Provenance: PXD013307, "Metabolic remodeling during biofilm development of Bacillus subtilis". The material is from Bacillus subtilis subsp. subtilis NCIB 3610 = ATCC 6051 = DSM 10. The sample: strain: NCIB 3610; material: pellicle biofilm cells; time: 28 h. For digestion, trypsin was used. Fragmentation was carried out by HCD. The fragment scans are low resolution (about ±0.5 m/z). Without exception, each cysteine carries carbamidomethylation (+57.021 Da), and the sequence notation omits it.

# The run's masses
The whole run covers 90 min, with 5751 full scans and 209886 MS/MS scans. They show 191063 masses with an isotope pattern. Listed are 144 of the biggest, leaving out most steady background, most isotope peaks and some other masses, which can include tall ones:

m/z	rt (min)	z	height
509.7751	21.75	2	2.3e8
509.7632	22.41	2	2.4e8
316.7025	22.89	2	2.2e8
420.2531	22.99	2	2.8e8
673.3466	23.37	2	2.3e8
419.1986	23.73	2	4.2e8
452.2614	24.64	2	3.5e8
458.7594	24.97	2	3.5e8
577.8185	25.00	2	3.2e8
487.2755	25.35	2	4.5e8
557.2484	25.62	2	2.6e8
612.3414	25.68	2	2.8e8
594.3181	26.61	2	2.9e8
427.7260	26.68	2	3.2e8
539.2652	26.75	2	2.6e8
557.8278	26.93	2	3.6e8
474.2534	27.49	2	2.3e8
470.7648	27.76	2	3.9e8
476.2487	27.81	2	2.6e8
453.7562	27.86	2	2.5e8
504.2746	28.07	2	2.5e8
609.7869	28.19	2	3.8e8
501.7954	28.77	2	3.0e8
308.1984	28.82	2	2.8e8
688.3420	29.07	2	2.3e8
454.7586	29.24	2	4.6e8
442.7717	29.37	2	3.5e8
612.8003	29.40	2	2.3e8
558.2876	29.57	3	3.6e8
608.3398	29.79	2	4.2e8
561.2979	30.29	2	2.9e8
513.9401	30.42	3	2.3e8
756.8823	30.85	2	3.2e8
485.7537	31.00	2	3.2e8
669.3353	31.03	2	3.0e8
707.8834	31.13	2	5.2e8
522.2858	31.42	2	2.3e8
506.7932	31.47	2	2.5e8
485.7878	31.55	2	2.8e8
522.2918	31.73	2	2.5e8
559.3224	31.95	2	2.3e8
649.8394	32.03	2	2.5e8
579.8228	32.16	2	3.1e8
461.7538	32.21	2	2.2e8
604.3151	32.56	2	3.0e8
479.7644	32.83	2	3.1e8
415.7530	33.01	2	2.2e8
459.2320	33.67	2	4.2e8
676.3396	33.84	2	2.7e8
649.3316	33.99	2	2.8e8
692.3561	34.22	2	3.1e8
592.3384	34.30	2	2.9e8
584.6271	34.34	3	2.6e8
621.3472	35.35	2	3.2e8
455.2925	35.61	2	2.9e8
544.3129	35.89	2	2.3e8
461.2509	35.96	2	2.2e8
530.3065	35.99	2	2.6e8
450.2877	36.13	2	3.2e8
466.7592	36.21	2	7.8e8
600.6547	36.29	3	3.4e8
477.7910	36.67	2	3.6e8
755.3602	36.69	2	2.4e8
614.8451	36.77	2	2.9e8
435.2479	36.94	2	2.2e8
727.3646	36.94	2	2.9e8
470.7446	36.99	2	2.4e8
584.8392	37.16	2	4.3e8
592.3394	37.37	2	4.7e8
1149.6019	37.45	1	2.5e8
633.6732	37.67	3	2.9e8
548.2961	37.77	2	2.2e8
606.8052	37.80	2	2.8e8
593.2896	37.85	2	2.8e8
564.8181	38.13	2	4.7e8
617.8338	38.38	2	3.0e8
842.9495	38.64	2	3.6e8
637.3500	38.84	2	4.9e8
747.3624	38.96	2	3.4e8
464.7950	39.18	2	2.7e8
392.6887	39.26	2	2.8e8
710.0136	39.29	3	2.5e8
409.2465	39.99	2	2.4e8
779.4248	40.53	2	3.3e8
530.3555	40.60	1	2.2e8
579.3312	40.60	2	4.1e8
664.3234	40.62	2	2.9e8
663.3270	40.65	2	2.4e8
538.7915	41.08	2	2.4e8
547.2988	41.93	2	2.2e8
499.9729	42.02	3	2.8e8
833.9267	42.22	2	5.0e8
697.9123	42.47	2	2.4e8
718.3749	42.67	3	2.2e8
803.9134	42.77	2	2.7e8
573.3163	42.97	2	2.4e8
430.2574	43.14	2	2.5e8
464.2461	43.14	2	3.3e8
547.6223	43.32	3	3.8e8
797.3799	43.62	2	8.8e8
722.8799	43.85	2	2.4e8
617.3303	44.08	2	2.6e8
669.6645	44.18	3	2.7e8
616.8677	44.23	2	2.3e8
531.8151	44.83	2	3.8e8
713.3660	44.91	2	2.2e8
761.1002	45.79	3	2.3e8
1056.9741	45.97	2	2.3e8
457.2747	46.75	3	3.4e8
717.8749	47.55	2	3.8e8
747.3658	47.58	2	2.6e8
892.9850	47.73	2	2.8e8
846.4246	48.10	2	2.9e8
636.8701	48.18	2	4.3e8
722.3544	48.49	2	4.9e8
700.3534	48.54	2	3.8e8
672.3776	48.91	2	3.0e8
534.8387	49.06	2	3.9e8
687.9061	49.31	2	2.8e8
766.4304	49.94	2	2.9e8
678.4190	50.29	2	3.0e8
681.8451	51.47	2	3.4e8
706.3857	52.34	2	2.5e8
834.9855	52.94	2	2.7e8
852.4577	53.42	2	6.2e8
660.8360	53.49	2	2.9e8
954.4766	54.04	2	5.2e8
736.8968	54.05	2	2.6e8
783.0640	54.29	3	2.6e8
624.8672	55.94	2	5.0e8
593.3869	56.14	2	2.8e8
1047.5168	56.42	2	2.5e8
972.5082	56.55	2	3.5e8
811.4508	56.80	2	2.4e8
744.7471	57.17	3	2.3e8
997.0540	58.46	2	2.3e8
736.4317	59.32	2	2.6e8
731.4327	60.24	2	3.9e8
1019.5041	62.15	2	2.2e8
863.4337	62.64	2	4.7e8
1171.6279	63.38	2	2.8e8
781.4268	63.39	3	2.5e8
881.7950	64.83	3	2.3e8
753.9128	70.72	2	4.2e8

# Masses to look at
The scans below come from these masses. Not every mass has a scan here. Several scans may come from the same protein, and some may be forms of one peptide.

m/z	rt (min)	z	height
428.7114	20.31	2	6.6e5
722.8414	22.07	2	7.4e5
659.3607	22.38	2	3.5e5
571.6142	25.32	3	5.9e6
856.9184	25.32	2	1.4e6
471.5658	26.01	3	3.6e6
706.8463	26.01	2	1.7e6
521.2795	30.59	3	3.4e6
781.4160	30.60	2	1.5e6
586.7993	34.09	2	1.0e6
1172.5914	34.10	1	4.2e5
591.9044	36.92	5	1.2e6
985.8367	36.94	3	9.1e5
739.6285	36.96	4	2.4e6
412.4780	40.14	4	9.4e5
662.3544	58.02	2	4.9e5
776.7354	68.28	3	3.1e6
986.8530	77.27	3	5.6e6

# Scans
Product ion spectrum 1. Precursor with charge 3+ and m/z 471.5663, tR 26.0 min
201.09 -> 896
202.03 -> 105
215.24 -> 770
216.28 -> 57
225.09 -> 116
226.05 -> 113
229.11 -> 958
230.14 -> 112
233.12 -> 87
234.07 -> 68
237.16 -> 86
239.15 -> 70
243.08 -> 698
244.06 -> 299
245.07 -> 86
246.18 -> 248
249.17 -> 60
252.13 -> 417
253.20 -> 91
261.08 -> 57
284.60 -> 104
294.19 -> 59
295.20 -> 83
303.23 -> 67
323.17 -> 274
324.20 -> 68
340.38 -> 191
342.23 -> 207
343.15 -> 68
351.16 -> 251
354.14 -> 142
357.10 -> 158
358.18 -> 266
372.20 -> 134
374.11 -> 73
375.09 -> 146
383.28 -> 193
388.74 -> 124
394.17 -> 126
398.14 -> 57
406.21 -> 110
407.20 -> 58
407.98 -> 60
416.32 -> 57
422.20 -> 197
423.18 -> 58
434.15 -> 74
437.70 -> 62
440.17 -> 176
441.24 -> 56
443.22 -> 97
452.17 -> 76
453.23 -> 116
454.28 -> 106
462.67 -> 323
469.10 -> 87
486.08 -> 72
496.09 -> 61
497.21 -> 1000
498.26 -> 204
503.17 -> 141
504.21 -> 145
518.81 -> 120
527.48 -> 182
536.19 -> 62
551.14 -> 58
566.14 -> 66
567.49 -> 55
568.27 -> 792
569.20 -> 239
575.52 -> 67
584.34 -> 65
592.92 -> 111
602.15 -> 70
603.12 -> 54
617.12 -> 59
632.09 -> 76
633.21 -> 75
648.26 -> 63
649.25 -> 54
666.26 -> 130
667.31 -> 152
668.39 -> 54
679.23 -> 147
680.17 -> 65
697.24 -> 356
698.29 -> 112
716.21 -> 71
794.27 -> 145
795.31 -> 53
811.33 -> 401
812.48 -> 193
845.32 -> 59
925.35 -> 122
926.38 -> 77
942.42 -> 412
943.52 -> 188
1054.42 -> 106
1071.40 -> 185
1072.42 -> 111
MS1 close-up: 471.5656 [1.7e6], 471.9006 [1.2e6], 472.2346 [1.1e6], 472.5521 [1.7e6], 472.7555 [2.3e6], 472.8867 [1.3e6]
Suggested sequence: VEIEMNEAGGHVK (99%)
Source protein: Uncharacterized isomerase YfhB (yfhB, O31570)
Assignments: 201.09 [a2], 229.11 [b2], 246.18 [y2], 249.17 [y5++], 284.60 [y6++], 342.23 [b3], 383.28 [y3], 406.21 [y8++], 422.20 [y4-H2O], 440.17 [y4], 441.24 [y4 13C], 443.22 [a4], 453.23 [b4-H2O], 462.67 [y9-H2O++], 497.21 [y5], 498.26 [y5 13C], 536.19 [y10++], 568.27 [y6], 569.20 [y6 13C], 592.92 [y11++], 602.15 [b5], 697.24 [y7], 716.21 [b6], 811.33 [y8], 812.48 [y8 13C], 845.32 [b7], 925.35 [y9-NH3], 926.38 [y9-NH3 13C], 942.42 [y9], 943.52 [y9 13C], 1054.42 [y10-NH3], 1071.40 [y10], 1072.42 [y10 13C]

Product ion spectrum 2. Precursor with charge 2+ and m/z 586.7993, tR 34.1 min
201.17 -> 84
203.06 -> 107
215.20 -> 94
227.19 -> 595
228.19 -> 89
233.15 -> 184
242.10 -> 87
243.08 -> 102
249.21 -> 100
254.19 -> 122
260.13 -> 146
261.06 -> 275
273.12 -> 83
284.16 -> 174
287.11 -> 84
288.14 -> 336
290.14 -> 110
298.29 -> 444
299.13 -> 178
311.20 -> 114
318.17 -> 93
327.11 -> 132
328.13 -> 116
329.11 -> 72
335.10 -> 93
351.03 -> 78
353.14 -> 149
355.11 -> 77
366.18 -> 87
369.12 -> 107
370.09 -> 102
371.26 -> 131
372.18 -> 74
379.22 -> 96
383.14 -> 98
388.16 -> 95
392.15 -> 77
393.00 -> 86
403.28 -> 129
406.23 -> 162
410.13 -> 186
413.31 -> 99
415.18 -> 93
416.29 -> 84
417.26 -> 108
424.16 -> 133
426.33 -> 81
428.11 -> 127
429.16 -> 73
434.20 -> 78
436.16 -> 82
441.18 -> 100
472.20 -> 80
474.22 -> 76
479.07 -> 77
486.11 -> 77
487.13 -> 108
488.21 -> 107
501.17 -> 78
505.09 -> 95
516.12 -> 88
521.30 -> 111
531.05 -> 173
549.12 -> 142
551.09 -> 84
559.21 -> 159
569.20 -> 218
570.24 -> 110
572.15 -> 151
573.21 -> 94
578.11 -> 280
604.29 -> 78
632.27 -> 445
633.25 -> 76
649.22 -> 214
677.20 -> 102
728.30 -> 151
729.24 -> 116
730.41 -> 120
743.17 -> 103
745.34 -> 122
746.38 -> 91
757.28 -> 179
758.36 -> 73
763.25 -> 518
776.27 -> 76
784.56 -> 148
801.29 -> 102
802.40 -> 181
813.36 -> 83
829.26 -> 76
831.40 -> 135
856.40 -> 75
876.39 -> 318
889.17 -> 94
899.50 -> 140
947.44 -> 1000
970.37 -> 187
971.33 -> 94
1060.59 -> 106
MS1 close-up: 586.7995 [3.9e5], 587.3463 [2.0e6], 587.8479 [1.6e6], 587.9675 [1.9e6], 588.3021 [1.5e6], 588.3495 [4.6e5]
Suggested sequence: [-17.0265]-QATSGLTQDIR (99%)
Source protein: Sec-independent protein translocase protein TatAc (tatAc, O31804)
Assignments: 284.16 [b3], 288.14 [y2], 353.14 [b4-H2O], 403.28 [y3], 410.13 [b5-H2O], 428.11 [b5], 632.27 [y5], 633.25 [y5 13C], 728.30 [y6-NH3], 745.34 [y6], 802.40 [y7]

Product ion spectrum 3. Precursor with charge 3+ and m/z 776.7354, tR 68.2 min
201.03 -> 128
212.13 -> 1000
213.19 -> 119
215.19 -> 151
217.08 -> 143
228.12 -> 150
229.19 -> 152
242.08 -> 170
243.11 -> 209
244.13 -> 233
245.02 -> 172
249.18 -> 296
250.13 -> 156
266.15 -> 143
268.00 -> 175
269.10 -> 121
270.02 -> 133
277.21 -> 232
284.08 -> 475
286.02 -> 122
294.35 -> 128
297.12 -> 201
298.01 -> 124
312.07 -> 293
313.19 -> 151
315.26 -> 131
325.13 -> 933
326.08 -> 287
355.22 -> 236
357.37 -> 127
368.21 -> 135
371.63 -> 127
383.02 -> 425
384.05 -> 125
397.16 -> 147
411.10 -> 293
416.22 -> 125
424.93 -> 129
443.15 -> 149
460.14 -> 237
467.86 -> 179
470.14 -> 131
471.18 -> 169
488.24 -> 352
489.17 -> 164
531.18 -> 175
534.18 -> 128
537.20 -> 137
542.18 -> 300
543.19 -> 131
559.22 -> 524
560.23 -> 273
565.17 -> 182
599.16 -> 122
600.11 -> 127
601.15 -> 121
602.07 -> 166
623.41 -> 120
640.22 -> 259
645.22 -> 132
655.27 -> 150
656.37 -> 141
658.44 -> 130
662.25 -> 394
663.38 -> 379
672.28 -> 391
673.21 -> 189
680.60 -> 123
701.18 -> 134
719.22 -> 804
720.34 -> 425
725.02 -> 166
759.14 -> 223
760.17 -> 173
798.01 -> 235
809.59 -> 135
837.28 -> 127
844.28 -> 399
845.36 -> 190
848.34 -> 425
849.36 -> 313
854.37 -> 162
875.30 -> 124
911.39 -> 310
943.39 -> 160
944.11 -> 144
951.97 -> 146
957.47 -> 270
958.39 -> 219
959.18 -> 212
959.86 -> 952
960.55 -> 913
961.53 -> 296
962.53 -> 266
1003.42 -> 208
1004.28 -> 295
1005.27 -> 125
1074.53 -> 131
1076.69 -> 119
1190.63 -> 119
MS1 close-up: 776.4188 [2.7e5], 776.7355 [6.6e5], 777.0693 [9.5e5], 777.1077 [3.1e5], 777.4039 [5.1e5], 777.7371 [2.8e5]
Suggested sequence: unidentified

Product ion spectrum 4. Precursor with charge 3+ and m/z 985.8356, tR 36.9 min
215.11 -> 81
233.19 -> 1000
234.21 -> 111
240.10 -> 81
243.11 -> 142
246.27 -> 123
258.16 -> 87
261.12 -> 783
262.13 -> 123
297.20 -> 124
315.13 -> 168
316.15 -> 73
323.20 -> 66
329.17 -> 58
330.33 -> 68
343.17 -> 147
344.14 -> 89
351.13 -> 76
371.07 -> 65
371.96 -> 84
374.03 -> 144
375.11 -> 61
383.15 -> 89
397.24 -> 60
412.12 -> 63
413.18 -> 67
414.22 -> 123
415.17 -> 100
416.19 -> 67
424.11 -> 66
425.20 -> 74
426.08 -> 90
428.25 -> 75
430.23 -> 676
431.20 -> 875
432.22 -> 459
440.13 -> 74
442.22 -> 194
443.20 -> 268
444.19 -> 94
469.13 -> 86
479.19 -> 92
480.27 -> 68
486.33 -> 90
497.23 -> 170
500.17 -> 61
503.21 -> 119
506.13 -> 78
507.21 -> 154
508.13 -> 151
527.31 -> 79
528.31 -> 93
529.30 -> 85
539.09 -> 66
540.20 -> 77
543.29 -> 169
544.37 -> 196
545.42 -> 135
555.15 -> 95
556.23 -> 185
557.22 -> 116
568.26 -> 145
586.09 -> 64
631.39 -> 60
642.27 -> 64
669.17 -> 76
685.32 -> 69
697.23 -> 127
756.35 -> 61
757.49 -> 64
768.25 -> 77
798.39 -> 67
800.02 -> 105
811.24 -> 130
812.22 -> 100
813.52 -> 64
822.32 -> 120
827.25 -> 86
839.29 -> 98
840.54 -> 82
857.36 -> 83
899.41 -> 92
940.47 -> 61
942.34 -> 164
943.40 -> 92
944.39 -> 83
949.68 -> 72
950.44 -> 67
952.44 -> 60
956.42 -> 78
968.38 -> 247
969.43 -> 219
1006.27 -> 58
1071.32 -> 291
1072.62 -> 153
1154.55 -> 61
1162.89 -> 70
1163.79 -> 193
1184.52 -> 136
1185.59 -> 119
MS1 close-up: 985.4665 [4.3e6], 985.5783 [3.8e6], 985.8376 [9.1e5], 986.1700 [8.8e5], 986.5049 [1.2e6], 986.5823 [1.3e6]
Relative to scan 1, the neutral mass is about 1542.81 Da heavier. The peaks in common include that scan's y3, y4, y5, y6, y7, y8, y9 and y10.
Suggested sequence: FIIEQGQEIGKDGKVEIEMNEAGGHVK (99%)
Source protein: Uncharacterized isomerase YfhB (yfhB, O31570)
Assignments: 233.19 [a2], 243.11 [b2-H2O], 246.27 [y2], 261.12 [b2], 383.15 [y3], 440.13 [y4], 479.19 [y5-H2O], 497.23 [y5], 503.21 [b4], 568.26 [y6], 631.39 [b5], 697.23 [y7], 798.39 [b7-H2O], 811.24 [y8], 857.36 [y16++], 899.41 [y25+++], 942.34 [y9], 943.40 [y9 13C], 1071.32 [y10], 1184.52 [y11], 1185.59 [y11 13C]

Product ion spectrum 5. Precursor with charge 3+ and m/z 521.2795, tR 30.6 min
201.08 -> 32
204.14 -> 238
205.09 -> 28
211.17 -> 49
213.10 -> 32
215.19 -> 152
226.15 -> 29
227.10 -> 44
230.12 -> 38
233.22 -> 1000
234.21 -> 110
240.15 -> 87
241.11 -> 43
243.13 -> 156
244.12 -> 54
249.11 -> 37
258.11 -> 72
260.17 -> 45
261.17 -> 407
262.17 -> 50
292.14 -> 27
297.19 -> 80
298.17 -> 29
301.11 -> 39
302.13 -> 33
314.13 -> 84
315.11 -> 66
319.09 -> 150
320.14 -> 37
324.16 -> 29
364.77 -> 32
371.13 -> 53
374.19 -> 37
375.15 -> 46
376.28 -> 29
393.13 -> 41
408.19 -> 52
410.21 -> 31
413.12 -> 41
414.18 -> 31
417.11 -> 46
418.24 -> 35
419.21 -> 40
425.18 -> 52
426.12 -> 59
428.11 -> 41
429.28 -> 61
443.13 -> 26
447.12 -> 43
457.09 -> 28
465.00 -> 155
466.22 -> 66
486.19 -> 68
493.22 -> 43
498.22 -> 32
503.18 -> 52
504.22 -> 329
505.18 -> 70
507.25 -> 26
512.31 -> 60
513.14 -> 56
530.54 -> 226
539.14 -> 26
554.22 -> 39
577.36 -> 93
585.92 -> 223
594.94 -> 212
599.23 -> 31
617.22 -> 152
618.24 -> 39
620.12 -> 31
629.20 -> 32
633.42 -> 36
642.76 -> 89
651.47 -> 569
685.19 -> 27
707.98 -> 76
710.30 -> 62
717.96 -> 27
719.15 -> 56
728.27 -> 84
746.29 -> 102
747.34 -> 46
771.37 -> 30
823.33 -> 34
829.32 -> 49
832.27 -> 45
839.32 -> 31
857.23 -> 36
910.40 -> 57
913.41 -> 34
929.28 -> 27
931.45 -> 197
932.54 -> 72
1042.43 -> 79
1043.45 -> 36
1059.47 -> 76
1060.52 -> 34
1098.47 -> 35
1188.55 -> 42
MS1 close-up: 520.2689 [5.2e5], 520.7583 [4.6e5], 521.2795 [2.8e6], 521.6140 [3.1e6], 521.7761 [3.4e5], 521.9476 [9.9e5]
Suggested sequence: FIIEQGQEIGKDGK (99%)
Source protein: Uncharacterized isomerase YfhB (yfhB, O31570)
Assignments: 204.14 [y2], 233.22 [a2], 243.13 [b2-H2O], 261.17 [b2], 301.11 [y3-H2O], 319.09 [y3], 374.19 [b3], 447.12 [y4], 503.18 [b4], 504.22 [y5], 505.18 [y5 13C], 530.54 [y10++], 585.92 [y11-H2O++], 594.94 [y11++], 617.22 [y6], 618.24 [y6 13C], 642.76 [y12-NH3++ or y12-H2O++], 651.47 [y12++], 746.29 [y7], 747.34 [y7 13C], 931.45 [y9], 932.54 [y9 13C], 1059.47 [y10], 1060.52 [y10 13C], 1188.55 [y11]

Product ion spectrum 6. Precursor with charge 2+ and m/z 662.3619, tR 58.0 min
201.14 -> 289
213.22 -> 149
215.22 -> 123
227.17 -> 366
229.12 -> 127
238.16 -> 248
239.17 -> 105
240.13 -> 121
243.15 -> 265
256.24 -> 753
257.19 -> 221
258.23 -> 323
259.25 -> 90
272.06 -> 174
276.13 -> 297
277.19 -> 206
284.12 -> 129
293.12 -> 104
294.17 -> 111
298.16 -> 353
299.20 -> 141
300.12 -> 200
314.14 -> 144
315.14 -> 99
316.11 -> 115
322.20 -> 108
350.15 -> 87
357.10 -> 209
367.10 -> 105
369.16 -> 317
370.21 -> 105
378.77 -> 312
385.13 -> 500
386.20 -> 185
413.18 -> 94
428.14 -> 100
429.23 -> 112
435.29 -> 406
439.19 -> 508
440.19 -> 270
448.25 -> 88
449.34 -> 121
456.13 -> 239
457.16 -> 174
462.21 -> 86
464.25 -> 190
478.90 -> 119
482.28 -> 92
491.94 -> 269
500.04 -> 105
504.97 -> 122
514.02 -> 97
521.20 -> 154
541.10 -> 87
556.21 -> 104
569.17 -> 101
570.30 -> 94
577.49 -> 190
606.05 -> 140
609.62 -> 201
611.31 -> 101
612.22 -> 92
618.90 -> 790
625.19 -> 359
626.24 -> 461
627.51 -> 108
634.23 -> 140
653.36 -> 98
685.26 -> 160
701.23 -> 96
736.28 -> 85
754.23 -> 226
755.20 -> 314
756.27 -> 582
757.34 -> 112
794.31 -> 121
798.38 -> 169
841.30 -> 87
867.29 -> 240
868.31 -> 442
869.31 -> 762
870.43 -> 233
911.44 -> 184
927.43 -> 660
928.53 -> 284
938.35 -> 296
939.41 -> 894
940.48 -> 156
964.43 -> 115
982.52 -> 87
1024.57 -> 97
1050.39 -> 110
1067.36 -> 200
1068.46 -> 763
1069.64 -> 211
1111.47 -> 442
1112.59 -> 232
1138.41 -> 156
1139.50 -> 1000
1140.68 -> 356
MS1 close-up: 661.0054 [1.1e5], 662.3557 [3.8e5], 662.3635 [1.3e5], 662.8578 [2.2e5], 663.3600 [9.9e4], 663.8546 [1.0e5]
Suggested sequence: no confident match

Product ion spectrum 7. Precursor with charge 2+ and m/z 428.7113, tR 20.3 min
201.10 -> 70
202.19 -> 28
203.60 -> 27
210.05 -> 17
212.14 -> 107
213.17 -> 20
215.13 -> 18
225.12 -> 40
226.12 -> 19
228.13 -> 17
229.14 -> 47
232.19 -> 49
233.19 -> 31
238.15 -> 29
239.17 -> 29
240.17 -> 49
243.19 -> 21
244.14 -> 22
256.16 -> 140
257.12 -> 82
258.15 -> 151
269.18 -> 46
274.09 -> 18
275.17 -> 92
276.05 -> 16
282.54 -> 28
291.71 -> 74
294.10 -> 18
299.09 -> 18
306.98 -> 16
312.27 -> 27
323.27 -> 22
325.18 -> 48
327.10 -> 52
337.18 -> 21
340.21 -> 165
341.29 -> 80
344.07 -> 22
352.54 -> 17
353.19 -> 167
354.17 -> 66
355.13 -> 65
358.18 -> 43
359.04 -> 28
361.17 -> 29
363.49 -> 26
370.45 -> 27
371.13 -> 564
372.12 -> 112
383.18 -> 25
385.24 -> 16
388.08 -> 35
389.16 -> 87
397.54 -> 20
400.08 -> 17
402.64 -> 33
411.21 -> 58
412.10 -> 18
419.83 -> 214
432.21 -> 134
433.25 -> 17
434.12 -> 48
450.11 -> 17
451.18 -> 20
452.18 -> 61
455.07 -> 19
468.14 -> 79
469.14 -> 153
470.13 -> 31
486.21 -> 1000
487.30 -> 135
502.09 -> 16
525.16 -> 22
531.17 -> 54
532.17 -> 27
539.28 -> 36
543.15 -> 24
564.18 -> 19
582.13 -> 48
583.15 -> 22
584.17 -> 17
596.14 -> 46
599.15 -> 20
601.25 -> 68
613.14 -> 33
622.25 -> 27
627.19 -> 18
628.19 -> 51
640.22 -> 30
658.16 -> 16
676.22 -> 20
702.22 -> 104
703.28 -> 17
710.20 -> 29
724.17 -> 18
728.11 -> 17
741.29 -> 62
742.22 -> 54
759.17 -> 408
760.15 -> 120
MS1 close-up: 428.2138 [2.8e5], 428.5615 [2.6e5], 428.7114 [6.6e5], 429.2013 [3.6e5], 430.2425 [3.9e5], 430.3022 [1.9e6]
Suggested sequence: QELDSHK (98%)
Source protein: Phage/plasmid primase, P4 family (QL281_13130, A0AAQ3ELP5)
Assignments: 240.17 [b2-H2O], 258.15 [b2], 353.19 [b3-H2O or y3-H2O], 371.13 [b3 or y3], 419.83 [parent-H2O++], 469.14 [b4-NH3 or y4-NH3], 486.21 [y4], 487.30 [y4 13C]

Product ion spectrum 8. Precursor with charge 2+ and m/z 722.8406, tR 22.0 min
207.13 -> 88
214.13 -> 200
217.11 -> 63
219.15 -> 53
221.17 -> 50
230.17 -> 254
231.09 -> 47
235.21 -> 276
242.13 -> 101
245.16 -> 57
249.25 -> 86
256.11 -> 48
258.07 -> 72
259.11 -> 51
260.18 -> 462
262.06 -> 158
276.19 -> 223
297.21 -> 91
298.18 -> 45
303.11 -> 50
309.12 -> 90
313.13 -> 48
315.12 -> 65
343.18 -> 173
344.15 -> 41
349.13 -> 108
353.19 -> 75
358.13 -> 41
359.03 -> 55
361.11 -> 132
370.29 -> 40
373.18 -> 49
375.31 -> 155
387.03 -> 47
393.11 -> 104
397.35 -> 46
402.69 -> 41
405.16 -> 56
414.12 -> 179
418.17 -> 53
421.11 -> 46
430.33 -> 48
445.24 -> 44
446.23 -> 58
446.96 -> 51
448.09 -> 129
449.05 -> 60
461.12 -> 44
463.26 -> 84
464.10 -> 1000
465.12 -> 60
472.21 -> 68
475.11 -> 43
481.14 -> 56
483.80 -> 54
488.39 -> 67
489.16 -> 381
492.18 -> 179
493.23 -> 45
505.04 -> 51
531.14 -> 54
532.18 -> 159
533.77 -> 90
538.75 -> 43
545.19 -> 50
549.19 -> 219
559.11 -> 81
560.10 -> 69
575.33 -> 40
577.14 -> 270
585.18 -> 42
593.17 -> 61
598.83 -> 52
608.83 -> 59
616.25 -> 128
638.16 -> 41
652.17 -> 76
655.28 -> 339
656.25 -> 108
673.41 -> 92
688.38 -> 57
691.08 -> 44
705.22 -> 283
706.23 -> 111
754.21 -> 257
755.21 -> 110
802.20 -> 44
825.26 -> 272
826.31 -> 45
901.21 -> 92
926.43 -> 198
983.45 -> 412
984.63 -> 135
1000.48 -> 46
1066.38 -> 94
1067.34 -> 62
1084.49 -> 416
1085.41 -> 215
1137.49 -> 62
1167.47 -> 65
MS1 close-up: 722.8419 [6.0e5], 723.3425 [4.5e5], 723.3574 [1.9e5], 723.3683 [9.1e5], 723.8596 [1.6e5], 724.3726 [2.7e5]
Suggested sequence: VNM[+15.9949]TGTAVYSETR (99%)
Source protein: Uncharacterized isomerase YfhB (yfhB, O31570)
Assignments: 214.13 [b2], 276.19 [y2], 343.18 [b3-H2O], 361.11 [b3], 405.16 [y3], 445.24 [b4-NH3], 464.10 [y8++], 492.18 [y4], 493.23 [y4 13C], 616.25 [y11++], 655.28 [y5], 656.25 [y5 13C], 673.41 [y12++ or b7-H2O], 754.21 [y6], 755.21 [y6 13C], 825.26 [y7], 826.31 [y7 13C], 926.43 [y8], 983.45 [y9], 984.63 [y9 13C], 1084.49 [y10], 1085.41 [y10 13C]

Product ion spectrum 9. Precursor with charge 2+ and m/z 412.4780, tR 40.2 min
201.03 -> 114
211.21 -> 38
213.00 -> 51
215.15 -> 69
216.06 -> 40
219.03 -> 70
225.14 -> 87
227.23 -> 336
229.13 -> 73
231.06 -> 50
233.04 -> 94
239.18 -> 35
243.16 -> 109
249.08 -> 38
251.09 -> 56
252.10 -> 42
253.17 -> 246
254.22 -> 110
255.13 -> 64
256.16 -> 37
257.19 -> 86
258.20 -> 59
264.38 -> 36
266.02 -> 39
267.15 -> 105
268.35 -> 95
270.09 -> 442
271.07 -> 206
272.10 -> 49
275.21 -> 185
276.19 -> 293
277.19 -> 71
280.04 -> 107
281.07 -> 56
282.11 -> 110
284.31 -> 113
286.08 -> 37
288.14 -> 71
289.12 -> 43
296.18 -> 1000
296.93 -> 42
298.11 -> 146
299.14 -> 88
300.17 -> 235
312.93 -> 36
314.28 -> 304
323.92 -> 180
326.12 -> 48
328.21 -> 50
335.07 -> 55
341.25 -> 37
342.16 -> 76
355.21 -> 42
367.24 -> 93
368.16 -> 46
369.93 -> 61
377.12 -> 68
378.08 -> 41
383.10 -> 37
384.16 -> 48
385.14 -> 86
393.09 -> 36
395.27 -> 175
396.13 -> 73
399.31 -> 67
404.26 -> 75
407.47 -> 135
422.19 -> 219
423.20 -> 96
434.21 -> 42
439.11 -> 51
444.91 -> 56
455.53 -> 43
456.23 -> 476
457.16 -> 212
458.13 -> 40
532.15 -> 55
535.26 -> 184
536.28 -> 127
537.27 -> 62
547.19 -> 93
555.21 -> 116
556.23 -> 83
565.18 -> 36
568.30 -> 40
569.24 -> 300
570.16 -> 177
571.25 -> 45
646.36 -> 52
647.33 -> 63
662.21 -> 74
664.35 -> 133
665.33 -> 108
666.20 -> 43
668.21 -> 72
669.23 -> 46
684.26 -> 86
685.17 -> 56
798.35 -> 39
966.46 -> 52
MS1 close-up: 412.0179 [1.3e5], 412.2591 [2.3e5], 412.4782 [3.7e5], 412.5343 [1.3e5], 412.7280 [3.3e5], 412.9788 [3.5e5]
Suggested sequence: no peptide assigned

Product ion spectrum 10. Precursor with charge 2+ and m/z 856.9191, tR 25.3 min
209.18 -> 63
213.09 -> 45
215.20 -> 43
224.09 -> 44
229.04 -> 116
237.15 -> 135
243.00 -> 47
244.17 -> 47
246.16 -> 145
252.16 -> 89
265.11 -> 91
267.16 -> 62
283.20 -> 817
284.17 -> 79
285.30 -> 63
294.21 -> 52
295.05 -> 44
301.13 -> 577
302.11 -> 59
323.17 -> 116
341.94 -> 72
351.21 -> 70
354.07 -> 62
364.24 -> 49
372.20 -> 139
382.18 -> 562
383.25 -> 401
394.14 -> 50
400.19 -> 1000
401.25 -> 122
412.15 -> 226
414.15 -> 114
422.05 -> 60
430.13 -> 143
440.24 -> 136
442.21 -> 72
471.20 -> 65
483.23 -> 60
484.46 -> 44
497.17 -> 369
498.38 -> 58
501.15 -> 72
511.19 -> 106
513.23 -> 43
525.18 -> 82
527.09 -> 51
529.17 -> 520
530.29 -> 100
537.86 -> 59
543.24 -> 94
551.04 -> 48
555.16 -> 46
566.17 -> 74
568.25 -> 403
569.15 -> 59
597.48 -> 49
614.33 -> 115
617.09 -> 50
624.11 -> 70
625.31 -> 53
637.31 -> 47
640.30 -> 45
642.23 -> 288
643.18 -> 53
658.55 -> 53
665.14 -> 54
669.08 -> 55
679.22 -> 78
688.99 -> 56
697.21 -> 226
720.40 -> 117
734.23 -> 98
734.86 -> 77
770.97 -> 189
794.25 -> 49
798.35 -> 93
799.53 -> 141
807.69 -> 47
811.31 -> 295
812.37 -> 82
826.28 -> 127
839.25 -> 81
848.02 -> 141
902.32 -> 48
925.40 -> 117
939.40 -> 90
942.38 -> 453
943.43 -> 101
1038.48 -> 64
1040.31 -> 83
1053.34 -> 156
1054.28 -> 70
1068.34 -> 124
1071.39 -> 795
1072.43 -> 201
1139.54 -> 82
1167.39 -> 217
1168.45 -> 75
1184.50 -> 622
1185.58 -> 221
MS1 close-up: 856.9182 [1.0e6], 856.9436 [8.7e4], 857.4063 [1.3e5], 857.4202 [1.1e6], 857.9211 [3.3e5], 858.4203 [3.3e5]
Compared with scan 1, this peptide measures about 300.15 Da heavier. Shared peaks include scan 1's y2, y4, y5, y6, y7, y8, y9 and y10. Moved by the same mass: scan 1's b2 to 529.17 (b5 here), b3 to 642.23 (b6 here), b5 to 902.32 (b8 here).
Suggested sequence: DGKVEIEMNEAGGHVK (99%)
Source protein: Uncharacterized isomerase YfhB (yfhB, O31570)
Assignments: 229.04 [y2-NH3], 246.16 [y2], 301.13 [b3], 372.20 [a4], 382.18 [b4-H2O], 400.19 [b4], 401.25 [b4 13C], 440.24 [y4], 497.17 [y5], 501.15 [a5], 511.19 [b5-H2O], 529.17 [b5], 530.29 [b5 13C], 568.25 [y6], 569.15 [y6 13C], 614.33 [a6], 642.23 [b6], 643.18 [b6 13C], 679.22 [y7-H2O], 697.21 [y7], 734.23 [b14++], 770.97 [y14++], 794.25 [y8-NH3], 799.53 [y15++], 811.31 [y8], 812.37 [y8 13C], 848.02 [parent-H2O++], 902.32 [b8], 942.38 [y9], 943.43 [y9 13C], 1071.39 [y10], 1072.43 [y10 13C], 1184.50 [y11], 1185.58 [y11 13C]

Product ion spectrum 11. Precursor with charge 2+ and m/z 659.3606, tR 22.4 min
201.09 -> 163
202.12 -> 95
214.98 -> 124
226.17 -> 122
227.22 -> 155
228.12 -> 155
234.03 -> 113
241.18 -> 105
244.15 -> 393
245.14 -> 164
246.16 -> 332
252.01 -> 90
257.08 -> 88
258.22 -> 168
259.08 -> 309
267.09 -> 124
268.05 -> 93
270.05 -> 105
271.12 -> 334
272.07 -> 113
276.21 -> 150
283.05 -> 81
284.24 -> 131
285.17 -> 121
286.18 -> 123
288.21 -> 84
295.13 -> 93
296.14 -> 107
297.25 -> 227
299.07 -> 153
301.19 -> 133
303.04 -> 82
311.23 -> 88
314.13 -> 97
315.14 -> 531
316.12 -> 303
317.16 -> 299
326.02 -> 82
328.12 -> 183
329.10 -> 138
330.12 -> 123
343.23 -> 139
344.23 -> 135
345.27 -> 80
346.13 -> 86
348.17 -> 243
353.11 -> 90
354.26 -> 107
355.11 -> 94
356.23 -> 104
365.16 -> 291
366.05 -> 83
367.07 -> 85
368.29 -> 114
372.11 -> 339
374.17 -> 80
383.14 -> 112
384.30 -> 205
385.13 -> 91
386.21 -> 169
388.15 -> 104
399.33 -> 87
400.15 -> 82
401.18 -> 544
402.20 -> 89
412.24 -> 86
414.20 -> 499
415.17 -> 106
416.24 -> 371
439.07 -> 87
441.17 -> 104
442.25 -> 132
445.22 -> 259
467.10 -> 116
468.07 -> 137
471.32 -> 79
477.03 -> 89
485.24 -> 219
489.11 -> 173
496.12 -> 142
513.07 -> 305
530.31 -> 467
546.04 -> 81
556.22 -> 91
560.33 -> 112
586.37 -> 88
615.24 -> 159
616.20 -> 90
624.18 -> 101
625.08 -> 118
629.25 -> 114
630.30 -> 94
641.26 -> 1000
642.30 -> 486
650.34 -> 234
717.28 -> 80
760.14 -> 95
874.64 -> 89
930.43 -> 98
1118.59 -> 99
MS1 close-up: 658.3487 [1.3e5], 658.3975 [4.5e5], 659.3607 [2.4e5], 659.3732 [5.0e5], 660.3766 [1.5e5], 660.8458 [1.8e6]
Suggested sequence: QATSGLTQDIRK (98%)
Source protein: Sec-independent protein translocase protein TatAc (tatAc, O31804)
Assignments: 283.05 [b3-H2O], 284.24 [b3-NH3], 301.19 [b3], 303.04 [y2], 388.15 [b4], 416.24 [y3], 445.22 [b5], 650.34 [parent-H2O++], 930.43 [y8], 1118.59 [y10]

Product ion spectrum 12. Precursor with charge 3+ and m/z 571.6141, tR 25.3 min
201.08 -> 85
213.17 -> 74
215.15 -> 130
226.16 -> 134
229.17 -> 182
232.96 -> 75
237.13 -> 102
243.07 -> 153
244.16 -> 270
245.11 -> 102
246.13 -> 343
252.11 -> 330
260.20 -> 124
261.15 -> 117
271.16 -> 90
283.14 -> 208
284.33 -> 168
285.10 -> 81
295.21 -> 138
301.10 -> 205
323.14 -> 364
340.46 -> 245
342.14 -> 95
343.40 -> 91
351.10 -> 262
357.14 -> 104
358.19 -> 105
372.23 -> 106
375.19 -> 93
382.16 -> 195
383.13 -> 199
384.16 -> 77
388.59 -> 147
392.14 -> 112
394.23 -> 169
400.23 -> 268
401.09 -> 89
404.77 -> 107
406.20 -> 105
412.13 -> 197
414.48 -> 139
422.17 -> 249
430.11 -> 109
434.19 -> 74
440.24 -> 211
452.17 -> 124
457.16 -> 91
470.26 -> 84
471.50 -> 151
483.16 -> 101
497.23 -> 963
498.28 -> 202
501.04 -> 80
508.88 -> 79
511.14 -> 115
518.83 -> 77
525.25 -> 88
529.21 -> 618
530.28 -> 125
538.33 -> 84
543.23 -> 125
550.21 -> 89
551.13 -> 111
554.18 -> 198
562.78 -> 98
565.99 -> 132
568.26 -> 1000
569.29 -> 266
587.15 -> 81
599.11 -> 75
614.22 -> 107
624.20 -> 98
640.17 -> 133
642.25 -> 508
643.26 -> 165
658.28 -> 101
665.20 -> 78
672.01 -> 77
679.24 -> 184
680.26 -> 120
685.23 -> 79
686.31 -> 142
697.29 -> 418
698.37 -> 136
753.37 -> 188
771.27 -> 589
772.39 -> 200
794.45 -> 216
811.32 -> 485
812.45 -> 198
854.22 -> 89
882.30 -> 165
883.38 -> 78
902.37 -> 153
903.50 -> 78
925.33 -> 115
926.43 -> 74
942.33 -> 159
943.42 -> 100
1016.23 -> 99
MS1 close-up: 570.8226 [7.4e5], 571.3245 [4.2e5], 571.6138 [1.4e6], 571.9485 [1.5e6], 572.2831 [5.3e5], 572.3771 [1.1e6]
Same neutral mass as scan 10, in a different charge state and at about the same time. Shared peaks include scan 10's b8, y2, y4, y5, y6, y7, y8 and y9.
Suggested sequence: DGKVEIEMNEAGGHVK (99%)
Source protein: Uncharacterized isomerase YfhB (yfhB, O31570)
Assignments: 246.13 [y2], 283.14 [b3-H2O], 301.10 [b3], 382.16 [b4-H2O], 383.13 [y3 or b4-NH3], 400.23 [b4], 401.09 [b4 13C], 406.20 [y8++], 422.17 [y4-H2O], 440.24 [y4], 497.23 [y5], 498.28 [y5 13C], 508.88 [b9++], 529.21 [b5], 530.28 [b5 13C], 550.21 [y6-H2O], 568.26 [y6], 569.29 [y6 13C], 642.25 [b6], 643.26 [b6 13C], 697.29 [y7], 698.37 [y7 13C], 753.37 [b7-H2O], 771.27 [b7 or y14++], 811.32 [y8], 812.45 [y8 13C], 902.37 [b8], 903.50 [b8 13C], 942.33 [y9], 943.42 [y9 13C]

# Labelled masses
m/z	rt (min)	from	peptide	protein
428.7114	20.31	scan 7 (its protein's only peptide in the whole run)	QELDSHK	Phage/plasmid primase, P4 family (A0AAQ3ELP5) (rests on one peptide)
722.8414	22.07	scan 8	VNM[+15.9949]TGTAVYSETR	yfhB
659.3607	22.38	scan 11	QATSGLTQDIRK	tatAc
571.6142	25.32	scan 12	DGKVEIEMNEAGGHVK	yfhB
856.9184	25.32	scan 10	DGKVEIEMNEAGGHVK	yfhB
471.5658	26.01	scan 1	VEIEMNEAGGHVK	yfhB
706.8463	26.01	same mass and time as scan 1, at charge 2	VEIEMNEAGGHVK	yfhB
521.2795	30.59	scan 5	FIIEQGQEIGKDGK	yfhB
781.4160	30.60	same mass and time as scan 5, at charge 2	FIIEQGQEIGKDGK	yfhB
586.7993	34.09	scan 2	[-17.0265]-QATSGLTQDIR	tatAc
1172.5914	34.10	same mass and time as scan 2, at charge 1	[-17.0265]-QATSGLTQDIR	tatAc
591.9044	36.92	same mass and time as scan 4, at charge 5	FIIEQGQEIGKDGKVEIEMNEAGGHVK	yfhB
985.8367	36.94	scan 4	FIIEQGQEIGKDGKVEIEMNEAGGHVK	yfhB
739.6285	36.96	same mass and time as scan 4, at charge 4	FIIEQGQEIGKDGKVEIEMNEAGGHVK	yfhB
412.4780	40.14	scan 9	unknown	-
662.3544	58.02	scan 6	unknown	-
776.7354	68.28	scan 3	unknown	-
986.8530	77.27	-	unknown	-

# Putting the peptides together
- Scans 1, 4, 5, 8, 10 and 12: 5 peptides of Uncharacterized isomerase YfhB (yfhB, O31570). These scans cover residues 250-289 of its 293 residues.
- Scans 2 and 11: 2 peptides of Sec-independent protein translocase protein TatAc (tatAc, O31804). These scans cover residues 40-51 of its 62 residues.